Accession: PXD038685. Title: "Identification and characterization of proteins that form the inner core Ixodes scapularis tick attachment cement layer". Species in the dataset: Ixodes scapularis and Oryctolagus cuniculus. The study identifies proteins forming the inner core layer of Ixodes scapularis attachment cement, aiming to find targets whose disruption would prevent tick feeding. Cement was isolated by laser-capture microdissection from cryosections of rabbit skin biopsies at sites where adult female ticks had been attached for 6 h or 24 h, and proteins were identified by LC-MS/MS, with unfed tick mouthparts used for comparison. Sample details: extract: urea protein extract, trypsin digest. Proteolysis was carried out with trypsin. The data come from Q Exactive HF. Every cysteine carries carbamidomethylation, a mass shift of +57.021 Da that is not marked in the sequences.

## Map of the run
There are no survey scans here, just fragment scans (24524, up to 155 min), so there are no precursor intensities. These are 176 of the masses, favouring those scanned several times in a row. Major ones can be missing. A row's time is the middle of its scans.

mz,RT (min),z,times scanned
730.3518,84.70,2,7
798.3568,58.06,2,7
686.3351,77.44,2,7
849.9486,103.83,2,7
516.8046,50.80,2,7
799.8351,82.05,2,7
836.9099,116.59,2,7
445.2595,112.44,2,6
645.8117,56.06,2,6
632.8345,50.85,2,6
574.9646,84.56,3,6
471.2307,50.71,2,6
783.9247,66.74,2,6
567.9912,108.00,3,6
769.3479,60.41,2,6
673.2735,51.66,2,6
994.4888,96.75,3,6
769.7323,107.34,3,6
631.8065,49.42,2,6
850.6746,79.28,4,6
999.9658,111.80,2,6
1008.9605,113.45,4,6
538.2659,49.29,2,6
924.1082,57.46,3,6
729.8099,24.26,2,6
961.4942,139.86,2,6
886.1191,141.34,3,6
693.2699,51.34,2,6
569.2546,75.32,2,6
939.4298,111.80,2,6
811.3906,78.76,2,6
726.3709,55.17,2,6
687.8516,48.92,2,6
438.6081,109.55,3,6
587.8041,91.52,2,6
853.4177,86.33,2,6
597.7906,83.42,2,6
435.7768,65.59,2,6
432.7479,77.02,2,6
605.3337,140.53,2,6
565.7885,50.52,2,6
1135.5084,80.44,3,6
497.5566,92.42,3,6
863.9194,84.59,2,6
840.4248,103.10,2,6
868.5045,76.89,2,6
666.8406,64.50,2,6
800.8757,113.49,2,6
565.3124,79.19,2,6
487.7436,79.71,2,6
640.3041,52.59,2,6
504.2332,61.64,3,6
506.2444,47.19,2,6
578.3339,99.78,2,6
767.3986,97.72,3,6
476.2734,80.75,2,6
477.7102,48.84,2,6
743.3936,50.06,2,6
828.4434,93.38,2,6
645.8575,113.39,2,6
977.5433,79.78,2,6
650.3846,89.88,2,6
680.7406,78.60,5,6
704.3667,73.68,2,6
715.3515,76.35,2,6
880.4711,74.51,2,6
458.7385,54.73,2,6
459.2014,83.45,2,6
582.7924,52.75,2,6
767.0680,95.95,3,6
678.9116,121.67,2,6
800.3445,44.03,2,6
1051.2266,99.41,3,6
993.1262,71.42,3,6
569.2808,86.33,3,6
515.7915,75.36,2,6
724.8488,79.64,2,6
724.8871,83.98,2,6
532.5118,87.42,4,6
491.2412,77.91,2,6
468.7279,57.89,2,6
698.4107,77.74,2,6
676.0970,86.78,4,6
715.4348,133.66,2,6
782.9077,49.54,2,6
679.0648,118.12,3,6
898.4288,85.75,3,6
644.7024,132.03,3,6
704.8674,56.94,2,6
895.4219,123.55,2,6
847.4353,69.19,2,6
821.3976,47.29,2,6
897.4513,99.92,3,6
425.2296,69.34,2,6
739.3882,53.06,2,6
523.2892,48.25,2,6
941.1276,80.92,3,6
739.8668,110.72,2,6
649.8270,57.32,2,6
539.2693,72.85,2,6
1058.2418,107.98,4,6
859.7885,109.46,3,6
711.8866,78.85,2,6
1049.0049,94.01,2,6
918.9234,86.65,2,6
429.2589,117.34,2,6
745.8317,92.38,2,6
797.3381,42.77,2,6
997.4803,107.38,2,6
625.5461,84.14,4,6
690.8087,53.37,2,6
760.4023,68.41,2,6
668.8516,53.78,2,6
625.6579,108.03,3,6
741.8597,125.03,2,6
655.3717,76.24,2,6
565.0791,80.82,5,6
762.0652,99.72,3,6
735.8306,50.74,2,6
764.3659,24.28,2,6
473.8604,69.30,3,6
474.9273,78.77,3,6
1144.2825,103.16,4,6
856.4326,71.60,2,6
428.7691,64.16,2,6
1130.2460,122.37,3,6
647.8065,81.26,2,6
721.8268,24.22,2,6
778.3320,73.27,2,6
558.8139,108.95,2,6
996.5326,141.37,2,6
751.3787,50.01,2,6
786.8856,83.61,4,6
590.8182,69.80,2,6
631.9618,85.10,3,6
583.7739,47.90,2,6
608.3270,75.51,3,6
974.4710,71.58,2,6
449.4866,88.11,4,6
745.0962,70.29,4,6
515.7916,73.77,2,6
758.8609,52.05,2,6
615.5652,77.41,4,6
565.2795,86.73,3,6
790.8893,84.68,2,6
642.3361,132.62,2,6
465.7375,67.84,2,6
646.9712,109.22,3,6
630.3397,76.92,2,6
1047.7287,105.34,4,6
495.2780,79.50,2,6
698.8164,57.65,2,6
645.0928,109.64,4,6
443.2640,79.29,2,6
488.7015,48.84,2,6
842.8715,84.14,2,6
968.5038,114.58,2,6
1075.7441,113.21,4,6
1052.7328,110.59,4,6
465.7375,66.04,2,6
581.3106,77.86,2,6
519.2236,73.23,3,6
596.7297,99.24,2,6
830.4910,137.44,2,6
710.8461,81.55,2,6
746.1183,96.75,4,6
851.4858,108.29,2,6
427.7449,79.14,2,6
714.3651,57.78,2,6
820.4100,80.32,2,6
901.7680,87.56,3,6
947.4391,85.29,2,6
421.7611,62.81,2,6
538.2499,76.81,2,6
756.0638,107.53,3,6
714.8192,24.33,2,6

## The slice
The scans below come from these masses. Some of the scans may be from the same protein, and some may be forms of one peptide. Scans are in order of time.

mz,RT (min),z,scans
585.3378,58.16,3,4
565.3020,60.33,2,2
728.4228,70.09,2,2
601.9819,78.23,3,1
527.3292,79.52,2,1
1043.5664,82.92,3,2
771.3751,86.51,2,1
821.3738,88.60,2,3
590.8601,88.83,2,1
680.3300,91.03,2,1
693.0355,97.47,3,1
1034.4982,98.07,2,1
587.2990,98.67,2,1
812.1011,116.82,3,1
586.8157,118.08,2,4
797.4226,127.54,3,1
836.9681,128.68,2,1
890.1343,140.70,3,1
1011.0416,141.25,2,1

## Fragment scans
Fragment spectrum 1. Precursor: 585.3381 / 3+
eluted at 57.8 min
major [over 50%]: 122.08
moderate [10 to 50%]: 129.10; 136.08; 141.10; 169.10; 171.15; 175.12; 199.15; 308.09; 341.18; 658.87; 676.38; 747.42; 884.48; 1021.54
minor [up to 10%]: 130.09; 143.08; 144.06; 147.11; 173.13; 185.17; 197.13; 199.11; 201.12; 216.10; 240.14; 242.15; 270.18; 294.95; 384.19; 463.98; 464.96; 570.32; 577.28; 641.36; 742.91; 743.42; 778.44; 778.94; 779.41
What each peak is:
mz,ion
171.15,a(2)
199.15,b(2)
676.38,y(6)
658.87,y(12)(2+)
884.48,y(8)
747.42,y(7)
175.12,y(1)
1021.54,y(9)
136.08,imm. Y
743.42,y(14)(2+) 13C
240.14,int(APA)
242.15,int(AVA)
742.91,y(14)(2+)
270.18,b(3)
570.32,int(PVVHH)
641.36,int(PVVHHA)
Top hit: VVAPAPVVHHAPAVAYR
Match confidence: 99%
Protein: Cuticle protein, putative (IscW_ISCW010484, B7Q9P9)

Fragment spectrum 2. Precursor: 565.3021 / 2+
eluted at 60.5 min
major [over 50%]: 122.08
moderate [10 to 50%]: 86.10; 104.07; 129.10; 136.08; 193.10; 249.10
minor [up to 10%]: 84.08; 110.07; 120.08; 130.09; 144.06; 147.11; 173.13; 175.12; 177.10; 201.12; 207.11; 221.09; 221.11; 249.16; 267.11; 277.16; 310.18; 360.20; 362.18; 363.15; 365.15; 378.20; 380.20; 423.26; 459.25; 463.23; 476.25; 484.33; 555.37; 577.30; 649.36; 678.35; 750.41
What each peak is:
mz,ion
129.10,y(1)-H2O
136.08,imm. Y
86.10,imm. L/I
249.10,b(2)-H2O
84.08,imm. K-NH3
267.11,b(2)
110.07,imm. H
649.36,y(5)
130.09,y(1)-NH3
147.11,y(1)
380.20,b(3)
750.41,y(6)
362.18,b(3)-H2O
463.23,b(4)-H2O
423.26,y(3)
Top hit: EHLTPEYLK
Match confidence: 99%
Protein: Glutathione S-transferase, putative (IscW_ISCW015490, B7QMX3)

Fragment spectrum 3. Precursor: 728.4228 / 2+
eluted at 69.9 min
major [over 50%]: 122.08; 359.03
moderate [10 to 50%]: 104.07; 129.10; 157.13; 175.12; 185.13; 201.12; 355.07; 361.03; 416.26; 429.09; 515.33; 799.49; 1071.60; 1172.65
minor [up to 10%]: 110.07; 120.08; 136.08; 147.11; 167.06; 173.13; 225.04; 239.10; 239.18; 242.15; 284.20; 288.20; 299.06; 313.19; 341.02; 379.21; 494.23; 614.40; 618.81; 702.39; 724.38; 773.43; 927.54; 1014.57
What each peak is:
mz,ion
185.13,b(2)
799.49,y(7)
515.33,y(4)
1071.60,y(10)
175.12,y(1)
1172.65,y(11)
157.13,a(2)
416.26,y(3)
1014.57,y(9)
927.54,y(8)
288.20,y(2)
284.20,b(3)
614.40,y(5)
313.19,int(NVV)
Top hit: IAVTGSQANVVQLR
Match confidence: 99%
Protein: Putative na+/h+ exchange regulatory cofactor nhe-rf1-like protein (A0A4D5RQD1)

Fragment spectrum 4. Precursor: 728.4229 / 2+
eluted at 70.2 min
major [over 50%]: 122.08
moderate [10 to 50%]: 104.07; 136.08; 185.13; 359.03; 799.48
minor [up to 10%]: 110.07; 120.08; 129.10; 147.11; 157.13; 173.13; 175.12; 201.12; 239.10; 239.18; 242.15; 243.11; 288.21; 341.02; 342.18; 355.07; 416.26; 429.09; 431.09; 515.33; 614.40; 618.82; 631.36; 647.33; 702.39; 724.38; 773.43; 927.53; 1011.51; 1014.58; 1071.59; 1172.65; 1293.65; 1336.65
The same precursor as scan 3 and at about the same time. Recurring here: that scan's y(2), y(3), y(4), y(5), y(7), y(9), y(10) and y(11).
What each peak is:
mz,ion
185.13,b(2)
799.48,y(7)
515.33,y(4)
175.12,y(1)
1071.59,y(10)
157.13,a(2)
1172.65,y(11)
416.26,y(3)
288.21,y(2)
1014.58,y(9)
614.40,y(5)
Top hit: IAVTGSQANVVQLR
Match confidence: 99%
Protein: Putative na+/h+ exchange regulatory cofactor nhe-rf1-like protein (A0A4D5RQD1)

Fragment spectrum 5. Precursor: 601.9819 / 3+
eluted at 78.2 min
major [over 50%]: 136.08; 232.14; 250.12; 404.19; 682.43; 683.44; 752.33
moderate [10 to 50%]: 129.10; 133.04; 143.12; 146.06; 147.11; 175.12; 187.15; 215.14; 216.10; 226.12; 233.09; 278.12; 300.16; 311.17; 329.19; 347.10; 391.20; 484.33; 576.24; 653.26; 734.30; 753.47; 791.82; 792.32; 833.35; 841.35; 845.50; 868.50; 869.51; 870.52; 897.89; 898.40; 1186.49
What each peak is:
mz,ion
752.33,b(7)
682.43,y(6)
653.26,b(6)
484.33,y(4)
753.47,y(7)
175.12,y(1)
868.50,y(8)
300.16,int(LAD)
Top hit: HAEEDAVLADAPTPVLR
Match confidence: 90%
Protein: Putative na+/h+ exchange regulatory cofactor nhe-rf1-like protein (A0A4D5RQD1)

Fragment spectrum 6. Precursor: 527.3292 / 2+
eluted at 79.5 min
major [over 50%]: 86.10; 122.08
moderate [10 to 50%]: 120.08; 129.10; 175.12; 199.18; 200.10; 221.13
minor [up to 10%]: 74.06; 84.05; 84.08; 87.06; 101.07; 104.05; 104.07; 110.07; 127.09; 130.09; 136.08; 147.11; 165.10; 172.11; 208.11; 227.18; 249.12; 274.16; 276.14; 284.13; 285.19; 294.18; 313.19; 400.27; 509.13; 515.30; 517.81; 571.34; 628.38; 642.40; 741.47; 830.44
What each peak is:
mz,ion
86.10,imm. L/I
175.12,y(1)
313.19,b(3)
628.38,y(5)
84.08,imm. K-NH3
741.47,y(6)
84.05,imm. E-H2O
285.19,a(3)
Top hit: SKPLKEVPR
Match confidence: 90%
Protein: Putative lung seven transmembrane receptor (A0A4D5S222)

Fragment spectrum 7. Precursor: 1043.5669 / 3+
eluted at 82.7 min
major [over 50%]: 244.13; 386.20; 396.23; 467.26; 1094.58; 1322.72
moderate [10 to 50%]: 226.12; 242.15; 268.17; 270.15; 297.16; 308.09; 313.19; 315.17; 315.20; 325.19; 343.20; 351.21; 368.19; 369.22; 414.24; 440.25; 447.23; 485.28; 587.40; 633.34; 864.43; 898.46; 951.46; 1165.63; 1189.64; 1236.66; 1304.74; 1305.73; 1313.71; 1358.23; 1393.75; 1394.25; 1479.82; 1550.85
What each peak is:
mz,ion
244.13,b(3)
1322.72,y(26)(2+)
467.26,b(6)-H2O
396.23,b(5)-H2O
1094.58,y(9)
1394.25,y(28)(2+) 13C
315.17,int(QSV)
242.15,int(AAV)
297.16,int(QSV-H2O)
226.12,b(3)-H2O
414.24,b(5)
325.19,b(4)-H2O
369.22,int(PVAT)
343.20,b(4)
485.28,b(6)
447.23,y(3)
315.20,a(4)
1393.75,y(28)(2+)
633.34,y(5)
313.19,int(AAVA)
1358.23,y(27)(2+)
1236.66,y(11)
268.17,int(APV)
898.46,y(7)
1313.71,y(26)-H2O(2+)
Top hit: TAAVAAPVATYGAGLGLGHTLAAPVHQSVHYK
Match confidence: 90%
Protein: Cuticle protein, putative (IscW_ISCW010484, B7Q9P9)

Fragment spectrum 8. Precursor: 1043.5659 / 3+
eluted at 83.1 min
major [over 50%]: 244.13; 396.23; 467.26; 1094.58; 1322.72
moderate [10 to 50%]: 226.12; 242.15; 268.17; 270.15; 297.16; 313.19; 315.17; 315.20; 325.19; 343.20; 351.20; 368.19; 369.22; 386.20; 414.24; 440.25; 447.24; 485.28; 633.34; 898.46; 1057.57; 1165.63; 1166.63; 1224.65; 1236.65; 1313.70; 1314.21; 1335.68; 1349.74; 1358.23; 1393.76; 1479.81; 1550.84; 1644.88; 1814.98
Same precursor as scan 7 and at about the same time. The peaks in common include that scan's y(3), y(5), y(7), y(9), y(11), y(26)(2+), y(27)(2+) and y(28)(2+).
What each peak is:
mz,ion
244.13,b(3)
1322.72,y(26)(2+)
467.26,b(6)-H2O
396.23,b(5)-H2O
1094.58,y(9)
315.17,int(QSV)
414.24,b(5)
242.15,int(AAV)
226.12,b(3)-H2O
325.19,b(4)-H2O
297.16,int(QSV-H2O)
369.22,int(PVAT)
1314.21,y(26)-NH3(2+)
1393.76,y(28)(2+)
315.20,a(4)
447.24,y(3)
485.28,b(6)
1166.63,y(10) 13C
343.20,b(4)
1165.63,y(10)
313.19,int(AAVA)
1057.57,b(24)-H2O(2+)
1236.65,y(11)
268.17,int(APV)
633.34,y(5)
898.46,y(7)
1349.74,y(12)
1358.23,y(27)(2+)
1814.98,y(17)
1644.88,y(15)
1313.70,y(26)-H2O(2+)
1224.65,y(24)(2+)
Top hit: TAAVAAPVATYGAGLGLGHTLAAPVHQSVHYK
Match confidence: 90%
Protein: Cuticle protein, putative (IscW_ISCW010484, B7Q9P9)

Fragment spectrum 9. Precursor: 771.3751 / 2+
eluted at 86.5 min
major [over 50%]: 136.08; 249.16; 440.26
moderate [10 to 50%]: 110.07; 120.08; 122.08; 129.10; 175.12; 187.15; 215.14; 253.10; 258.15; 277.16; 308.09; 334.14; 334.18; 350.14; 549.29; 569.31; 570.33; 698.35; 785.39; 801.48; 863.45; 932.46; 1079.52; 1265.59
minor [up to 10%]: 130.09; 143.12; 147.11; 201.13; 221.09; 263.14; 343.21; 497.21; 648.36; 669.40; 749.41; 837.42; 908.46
What each peak is:
mz,ion
440.26,y(4)
136.08,imm. Y
249.16,a(2)
785.39,y(7)
932.46,y(8)
1079.52,y(9)
120.08,imm. F
1265.59,y(11)
175.12,y(1)
277.16,b(2)
569.31,y(5)
350.14,int(YGE)
698.35,y(6)
334.18,b(3)
334.14,int(GEF)
343.21,y(3)
221.09,int(YG)
497.21,int(YGEF)
Top hit: IYGEFFSEEPPAR
Match confidence: 99%
Protein: Translation initiation inhibitor UK114/IBM1, putative (IscW_ISCW017589, B7PFN4)

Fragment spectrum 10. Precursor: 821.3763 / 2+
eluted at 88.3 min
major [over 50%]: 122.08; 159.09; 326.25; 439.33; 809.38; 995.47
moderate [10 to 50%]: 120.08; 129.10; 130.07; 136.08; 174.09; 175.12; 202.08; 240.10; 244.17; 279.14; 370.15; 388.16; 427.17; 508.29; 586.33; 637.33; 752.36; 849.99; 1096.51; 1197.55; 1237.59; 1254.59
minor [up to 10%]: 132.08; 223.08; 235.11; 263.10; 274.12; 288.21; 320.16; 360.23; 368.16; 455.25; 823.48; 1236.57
What each peak is:
mz,ion
809.38,y(7)
159.09,imm. W
995.47,y(8)
1254.59,y(11)
637.33,y(5)
1096.51,y(9)
388.16,b(3)
508.29,y(4)
136.08,imm. Y
175.12,y(1)
1197.55,y(10)
370.15,b(3)-H2O
202.08,b(2)
752.36,y(6)
427.17,b(4)-H2O
174.09,a(2)
1236.57,y(11)-H2O
288.21,y(2)
274.12,int(SW)
Top hit: NSWGTTWGDEGYIR
Match confidence: 99%
Protein: Putative cathepsin l-like cysteine proteinase b (A0A4D5RGJ6)

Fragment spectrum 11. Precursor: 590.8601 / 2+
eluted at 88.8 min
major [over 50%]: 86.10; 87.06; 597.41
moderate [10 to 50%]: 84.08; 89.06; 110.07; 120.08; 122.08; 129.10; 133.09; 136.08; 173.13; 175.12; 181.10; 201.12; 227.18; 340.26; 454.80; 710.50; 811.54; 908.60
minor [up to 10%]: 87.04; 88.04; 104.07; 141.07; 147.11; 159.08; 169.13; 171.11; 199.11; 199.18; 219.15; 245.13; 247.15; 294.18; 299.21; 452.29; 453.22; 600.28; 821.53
What each peak is:
mz,ion
597.41,y(5)
87.06,imm. N
86.10,imm. L/I
710.50,y(6)
908.60,y(8)
175.12,y(1)
454.80,y(8)(2+)
811.54,y(7)
453.22,b(5)-H2O
299.21,y(5)(2+)
159.08,b(2)
141.07,b(2)-H2O
Top hit: ASNPTLPVLIR
Match confidence: 99%
Protein: NADH dehydrogenase [ubiquinone] 1 alpha subcomplex subunit 2 (8031708, Q4PM50)

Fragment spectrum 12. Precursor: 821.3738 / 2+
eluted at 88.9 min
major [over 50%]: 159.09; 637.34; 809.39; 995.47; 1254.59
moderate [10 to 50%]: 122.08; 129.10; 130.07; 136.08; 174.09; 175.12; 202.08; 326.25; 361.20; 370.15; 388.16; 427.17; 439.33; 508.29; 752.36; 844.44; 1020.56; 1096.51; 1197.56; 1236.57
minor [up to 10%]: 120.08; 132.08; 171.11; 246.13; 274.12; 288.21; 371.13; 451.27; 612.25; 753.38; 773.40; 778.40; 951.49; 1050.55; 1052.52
Same precursor as scan 10. Recurring here: that scan's y(4), y(5), y(6), y(7), y(8), y(9), y(10) and y(11).
What each peak is:
mz,ion
159.09,imm. W
809.39,y(7)
995.47,y(8)
637.34,y(5)
1254.59,y(11)
1096.51,y(9)
388.16,b(3)
508.29,y(4)
175.12,y(1)
136.08,imm. Y
1236.57,y(11)-H2O
1197.56,y(10)
370.15,b(3)-H2O
202.08,b(2)
752.36,y(6)
174.09,a(2)
427.17,b(4)-H2O
288.21,y(2)
371.13,b(3)-NH3
274.12,int(SW)
451.27,y(3)
246.13,int(SW-CO)
Top hit: NSWGTTWGDEGYIR
Match confidence: 99%
Protein: Putative cathepsin l-like cysteine proteinase b (A0A4D5RGJ6)

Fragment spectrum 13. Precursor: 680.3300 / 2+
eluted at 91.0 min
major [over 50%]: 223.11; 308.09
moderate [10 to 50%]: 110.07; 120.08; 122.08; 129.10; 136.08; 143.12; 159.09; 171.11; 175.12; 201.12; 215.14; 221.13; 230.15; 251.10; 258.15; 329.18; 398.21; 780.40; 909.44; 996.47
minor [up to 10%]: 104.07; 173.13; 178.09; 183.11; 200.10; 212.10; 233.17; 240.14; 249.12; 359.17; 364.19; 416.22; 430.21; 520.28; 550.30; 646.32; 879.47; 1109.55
What each peak is:
mz,ion
223.11,a(2)
251.10,b(2)
136.08,imm. Y
120.08,imm. F
996.47,y(8)
201.12,int(LS)
780.40,y(6)
175.12,y(1)
909.44,y(7)
550.30,y(4)
173.13,int(LS-CO)
364.19,b(3)
183.11,int(LS-H2O)
1109.55,y(9)
Top hit: SYLSETEEVFR
Match confidence: 99%
Protein: Putative cathepsin l-like cysteine proteinase b (A0A4D5RGJ6)

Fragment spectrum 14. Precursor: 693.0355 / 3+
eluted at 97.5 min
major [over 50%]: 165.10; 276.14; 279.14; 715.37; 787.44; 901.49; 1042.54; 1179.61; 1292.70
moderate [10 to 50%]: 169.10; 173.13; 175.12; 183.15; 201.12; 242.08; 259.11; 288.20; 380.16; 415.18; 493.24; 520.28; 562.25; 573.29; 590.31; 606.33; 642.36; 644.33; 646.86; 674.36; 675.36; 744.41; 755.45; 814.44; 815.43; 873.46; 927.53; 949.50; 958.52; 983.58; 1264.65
What each peak is:
mz,ion
901.49,y(18)(2+)
715.37,y(7)
1179.61,y(11)
1292.70,y(12)
787.44,y(15)(2+)
1042.54,y(10)
276.14,b(2)
573.29,y(5)
644.33,y(6)
927.53,y(9)
814.44,y(8)
259.11,b(2)-NH3
175.12,y(1)
590.31,y(11)(2+)
646.86,y(12)(2+)
169.10,int(PA)
Top hit: FQGGNPAILHDLVAAGFHGR
Match confidence: 99%
Protein: Trifunctional enzyme subunit alpha, mitochondrial (A0A4D5RMG2)

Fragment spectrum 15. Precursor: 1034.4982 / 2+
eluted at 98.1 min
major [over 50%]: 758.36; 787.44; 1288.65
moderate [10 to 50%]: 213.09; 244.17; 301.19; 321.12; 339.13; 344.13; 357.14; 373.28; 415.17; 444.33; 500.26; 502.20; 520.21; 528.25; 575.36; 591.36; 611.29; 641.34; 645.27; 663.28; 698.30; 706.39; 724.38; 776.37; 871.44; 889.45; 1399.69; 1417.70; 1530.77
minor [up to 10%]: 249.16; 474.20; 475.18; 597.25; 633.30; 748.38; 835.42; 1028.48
What each peak is:
mz,ion
1288.65,y(11)
1417.70,y(12)
244.17,y(2)
1530.77,y(13)
520.21,b(5)-H2O
357.14,b(4)-H2O
1399.69,y(12)-H2O
591.36,y(5)
889.45,y(15)-NH3(2+)
698.30,int(PENIED)
706.39,y(6)
835.42,y(7)
633.30,b(6)-H2O
Top hit: EGSTYLEPENIEDFSLPK
Match confidence: 90%
Protein: Putative cathepsin l-like cysteine proteinase b (A0A4D5RGJ6)

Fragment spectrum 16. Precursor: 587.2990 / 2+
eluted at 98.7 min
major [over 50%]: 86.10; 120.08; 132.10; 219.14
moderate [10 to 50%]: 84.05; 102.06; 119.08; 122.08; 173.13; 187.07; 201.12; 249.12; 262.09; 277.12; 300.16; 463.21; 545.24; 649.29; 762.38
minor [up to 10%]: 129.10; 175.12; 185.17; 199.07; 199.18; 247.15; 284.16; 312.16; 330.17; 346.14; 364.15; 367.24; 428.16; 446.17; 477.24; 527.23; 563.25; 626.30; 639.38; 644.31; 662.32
What each peak is:
mz,ion
86.10,imm. L/I
173.13,a(2)
201.12,b(2)
649.29,y(4)
84.05,imm. Q-NH3
762.38,y(5)
175.12,y(1)
Top hit: SLNPLQWCR
Match confidence: 25%
Not ruled out: TSLVEENPER (confidence 10%)
Another sequence also explains some of the peaks.

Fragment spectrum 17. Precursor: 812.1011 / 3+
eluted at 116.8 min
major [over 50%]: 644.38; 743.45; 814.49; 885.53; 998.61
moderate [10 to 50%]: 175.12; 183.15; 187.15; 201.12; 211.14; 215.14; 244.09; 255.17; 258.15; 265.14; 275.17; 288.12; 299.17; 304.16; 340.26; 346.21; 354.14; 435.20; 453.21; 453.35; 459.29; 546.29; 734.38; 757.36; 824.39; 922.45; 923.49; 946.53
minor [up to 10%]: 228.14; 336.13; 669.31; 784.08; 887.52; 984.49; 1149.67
What each peak is:
mz,ion
644.38,y(6)
814.49,y(8)
998.61,y(10)
743.45,y(7)
346.21,y(3)
453.21,b(4)
354.14,b(3)
922.45,b(9)
459.29,y(4)
275.17,y(2)
435.20,b(4)-H2O
244.09,int(DQ)
734.38,b(7)
258.15,y(2)-NH3
288.12,int(TAD)
299.17,int(GQI)
211.14,int(PL)
183.15,int(PL-CO)
336.13,b(3)-H2O
228.14,int(QV)
669.31,b(13)(2+)
Top hit: ESHVPLAGMTADQVLAAVGQIAQK
Match confidence: 99%
Protein: NADH dehydrogenase [ubiquinone] 1 alpha subcomplex subunit 2 (8031708, Q4PM50)

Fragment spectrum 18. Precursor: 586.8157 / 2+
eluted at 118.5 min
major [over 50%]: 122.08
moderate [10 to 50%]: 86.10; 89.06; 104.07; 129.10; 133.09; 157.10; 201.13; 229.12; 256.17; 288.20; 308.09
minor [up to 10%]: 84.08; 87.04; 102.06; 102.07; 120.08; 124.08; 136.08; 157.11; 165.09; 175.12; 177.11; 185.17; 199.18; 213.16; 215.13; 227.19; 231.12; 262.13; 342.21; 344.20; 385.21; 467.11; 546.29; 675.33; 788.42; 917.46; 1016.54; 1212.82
What each peak is: nothing assigned
Top hit: no confident match

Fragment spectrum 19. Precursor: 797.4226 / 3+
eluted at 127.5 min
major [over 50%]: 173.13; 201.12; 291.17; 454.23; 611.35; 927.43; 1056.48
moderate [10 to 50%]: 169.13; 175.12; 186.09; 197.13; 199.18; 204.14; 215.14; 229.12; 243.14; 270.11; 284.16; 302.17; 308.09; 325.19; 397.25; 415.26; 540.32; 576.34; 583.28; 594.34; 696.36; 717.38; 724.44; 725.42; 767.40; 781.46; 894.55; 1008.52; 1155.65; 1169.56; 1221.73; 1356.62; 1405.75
What each peak is:
mz,ion
1056.48,y(9)
927.43,y(8)
454.23,y(4)
291.17,y(3)
611.35,b(7)
781.46,b(9)
583.28,y(5)
186.09,int(GQ)
767.40,y(7)
696.36,y(6)
1169.56,y(10)
215.14,int(LE-CO)
894.55,b(10)
243.14,int(LE)
540.32,b(6)
724.44,b(8)
204.14,y(2)
594.34,b(7)-NH3
Top hit: IGIAGQALGIGQAALECALEYSGK
Match confidence: 99%
Protein: Short-chain specific acyl-CoA dehydrogenase, mitochondrial (IscW_ISCW002863, B7P7P2)

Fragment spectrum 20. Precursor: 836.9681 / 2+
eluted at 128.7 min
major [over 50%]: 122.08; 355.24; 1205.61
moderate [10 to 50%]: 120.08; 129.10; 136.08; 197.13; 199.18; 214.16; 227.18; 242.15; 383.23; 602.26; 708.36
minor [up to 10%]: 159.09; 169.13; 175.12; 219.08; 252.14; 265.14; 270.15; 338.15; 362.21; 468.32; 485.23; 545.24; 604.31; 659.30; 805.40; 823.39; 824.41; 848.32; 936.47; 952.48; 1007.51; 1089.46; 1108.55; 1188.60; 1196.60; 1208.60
What each peak is:
mz,ion
355.24,b(3)
1205.61,y(11)
199.18,a(2)
227.18,b(2)
242.15,int(IQ)
708.36,y(6)
214.16,int(IQ-CO)
383.23,int(LPTA)
175.12,y(1)
936.47,y(8)
468.32,b(4)
270.15,int(PTA)
1108.55,y(10)
1188.60,y(11)-NH3
252.14,int(PTA-H2O)
1007.51,y(9)
823.39,y(7)
Top hit: LIQLPTALDMMLTGR
Match confidence: 99%
Protein: Trifunctional enzyme subunit alpha, mitochondrial (A0A4D5RMG2)

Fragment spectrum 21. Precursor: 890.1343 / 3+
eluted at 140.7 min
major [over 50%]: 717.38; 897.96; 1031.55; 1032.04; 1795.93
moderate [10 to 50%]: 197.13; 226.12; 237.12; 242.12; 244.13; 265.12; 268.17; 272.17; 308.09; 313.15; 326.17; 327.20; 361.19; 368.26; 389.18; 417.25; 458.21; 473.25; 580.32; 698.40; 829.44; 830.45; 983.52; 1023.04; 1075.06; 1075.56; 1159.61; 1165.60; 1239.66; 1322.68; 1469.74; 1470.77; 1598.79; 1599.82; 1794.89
What each peak is:
mz,ion
897.96,y(14)(2+)
1031.55,y(17)(2+)
717.38,y(5)
1794.89,y(14)
830.45,y(6)
237.12,int(TY-CO)
326.17,int(PVE)
1322.68,y(10)
226.12,b(3)-H2O
389.18,b(4)-H2O
242.12,int(SPG)
580.32,y(4)
1598.79,y(12)
265.12,int(TY)
197.13,int(PV)
473.25,int(PVEF)
1075.06,y(18)(2+)
268.17,int(PGI)
1469.74,y(11)
1159.61,y(9)
1023.04,y(17)-NH3(2+)
417.25,y(3)
244.13,b(3)
Top hit: AATYLSPGIPVEFYESILHYLER
Match confidence: 99%
Protein: Abc transporter (8031120, B7PTG7)

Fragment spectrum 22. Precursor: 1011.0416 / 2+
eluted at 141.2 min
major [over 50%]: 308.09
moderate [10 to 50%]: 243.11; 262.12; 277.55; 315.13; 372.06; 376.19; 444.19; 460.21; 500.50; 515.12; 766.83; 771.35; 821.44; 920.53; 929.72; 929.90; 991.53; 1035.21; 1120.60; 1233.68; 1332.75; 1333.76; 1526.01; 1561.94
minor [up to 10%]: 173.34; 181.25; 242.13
What each peak is:
mz,ion
1333.76,y(12) 13C
1233.68,y(11)
1332.75,y(12)
1120.60,y(10)
262.12,b(2)
821.44,y(7)
315.13,int(QAD)
444.19,b(4)-NH3
376.19,int(VFE)
Top hit: FNQADIVIEAVFEDIGIK
Match confidence: 90%
Protein: Trifunctional enzyme subunit alpha, mitochondrial (A0A4D5RMG2)

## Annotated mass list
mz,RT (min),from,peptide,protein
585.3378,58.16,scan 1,VVAPAPVVHHAPAVAYR,"Cuticle protein, putative (B7Q9P9)"
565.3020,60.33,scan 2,EHLTPEYLK,"Glutathione S-transferase, putative (B7QMX3)"
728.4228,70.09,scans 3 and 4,IAVTGSQANVVQLR,Putative na+/h+ exchange regulatory cofactor nhe-rf1-like protein (A0A4D5RQD1)
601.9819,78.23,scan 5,HAEEDAVLADAPTPVLR,Putative na+/h+ exchange regulatory cofactor nhe-rf1-like protein (A0A4D5RQD1)
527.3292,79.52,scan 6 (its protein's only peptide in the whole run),SKPLKEVPR,Putative lung seven transmembrane receptor (A0A4D5S222) (rests on one peptide)
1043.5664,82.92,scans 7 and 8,TAAVAAPVATYGAGLGLGHTLAAPVHQSVHYK,"Cuticle protein, putative (B7Q9P9)"
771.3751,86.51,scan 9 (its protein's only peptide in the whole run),IYGEFFSEEPPAR,"Translation initiation inhibitor UK114/IBM1, putative (B7PFN4) (rests on one peptide)"
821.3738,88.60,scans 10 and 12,NSWGTTWGDEGYIR,Putative cathepsin l-like cysteine proteinase b (A0A4D5RGJ6)
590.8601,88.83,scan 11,ASNPTLPVLIR,NADH dehydrogenase [ubiquinone] 1 alpha subcomplex subunit 2 (Q4PM50)
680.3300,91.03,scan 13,SYLSETEEVFR,Putative cathepsin l-like cysteine proteinase b (A0A4D5RGJ6)
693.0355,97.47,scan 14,FQGGNPAILHDLVAAGFHGR,"Trifunctional enzyme subunit alpha, mitochondrial (A0A4D5RMG2)"
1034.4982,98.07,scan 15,EGSTYLEPENIEDFSLPK,Putative cathepsin l-like cysteine proteinase b (A0A4D5RGJ6)
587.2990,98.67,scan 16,SLNPLQWCR (only a guess),-
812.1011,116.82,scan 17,ESHVPLAGMTADQVLAAVGQIAQK,NADH dehydrogenase [ubiquinone] 1 alpha subcomplex subunit 2 (Q4PM50)
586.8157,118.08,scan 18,unknown,-
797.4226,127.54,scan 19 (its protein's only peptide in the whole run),IGIAGQALGIGQAALECALEYSGK,"Short-chain specific acyl-CoA dehydrogenase, mitochondrial (B7P7P2) (rests on one peptide)"
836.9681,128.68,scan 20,LIQLPTALDMMLTGR,"Trifunctional enzyme subunit alpha, mitochondrial (A0A4D5RMG2)"
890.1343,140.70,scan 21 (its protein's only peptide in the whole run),AATYLSPGIPVEFYESILHYLER,Abc transporter (B7PTG7) (rests on one peptide)
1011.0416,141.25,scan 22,FNQADIVIEAVFEDIGIK,"Trifunctional enzyme subunit alpha, mitochondrial (A0A4D5RMG2)"

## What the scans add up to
- Scans 1, 7 and 8: 2 peptides of Cuticle protein, putative (IscW_ISCW010484, B7Q9P9). These scans cover residues 113-161 of its 194 residues.
- Scans 3, 4 and 5: 2 peptides of Putative na+/h+ exchange regulatory cofactor nhe-rf1-like protein (A0A4D5RQD1). These scans cover residues 257-270 and 288-304 of its 488 residues.
- Scans 10, 12, 13 and 15: 3 peptides of Putative cathepsin l-like cysteine proteinase b (A0A4D5RGJ6). These scans cover residues 42-52, 109-126 and 307-320 of its 340 residues.
- Scans 11 and 17: 2 peptides of NADH dehydrogenase [ubiquinone] 1 alpha subcomplex subunit 2 (8031708, Q4PM50). These scans cover residues 44-54 and 72-95 of its 97 residues.
- Scans 14, 20 and 22: 3 peptides of Trifunctional enzyme subunit alpha, mitochondrial (A0A4D5RMG2). These scans cover residues 188-202, 435-452 and 608-627 of its 762 residues.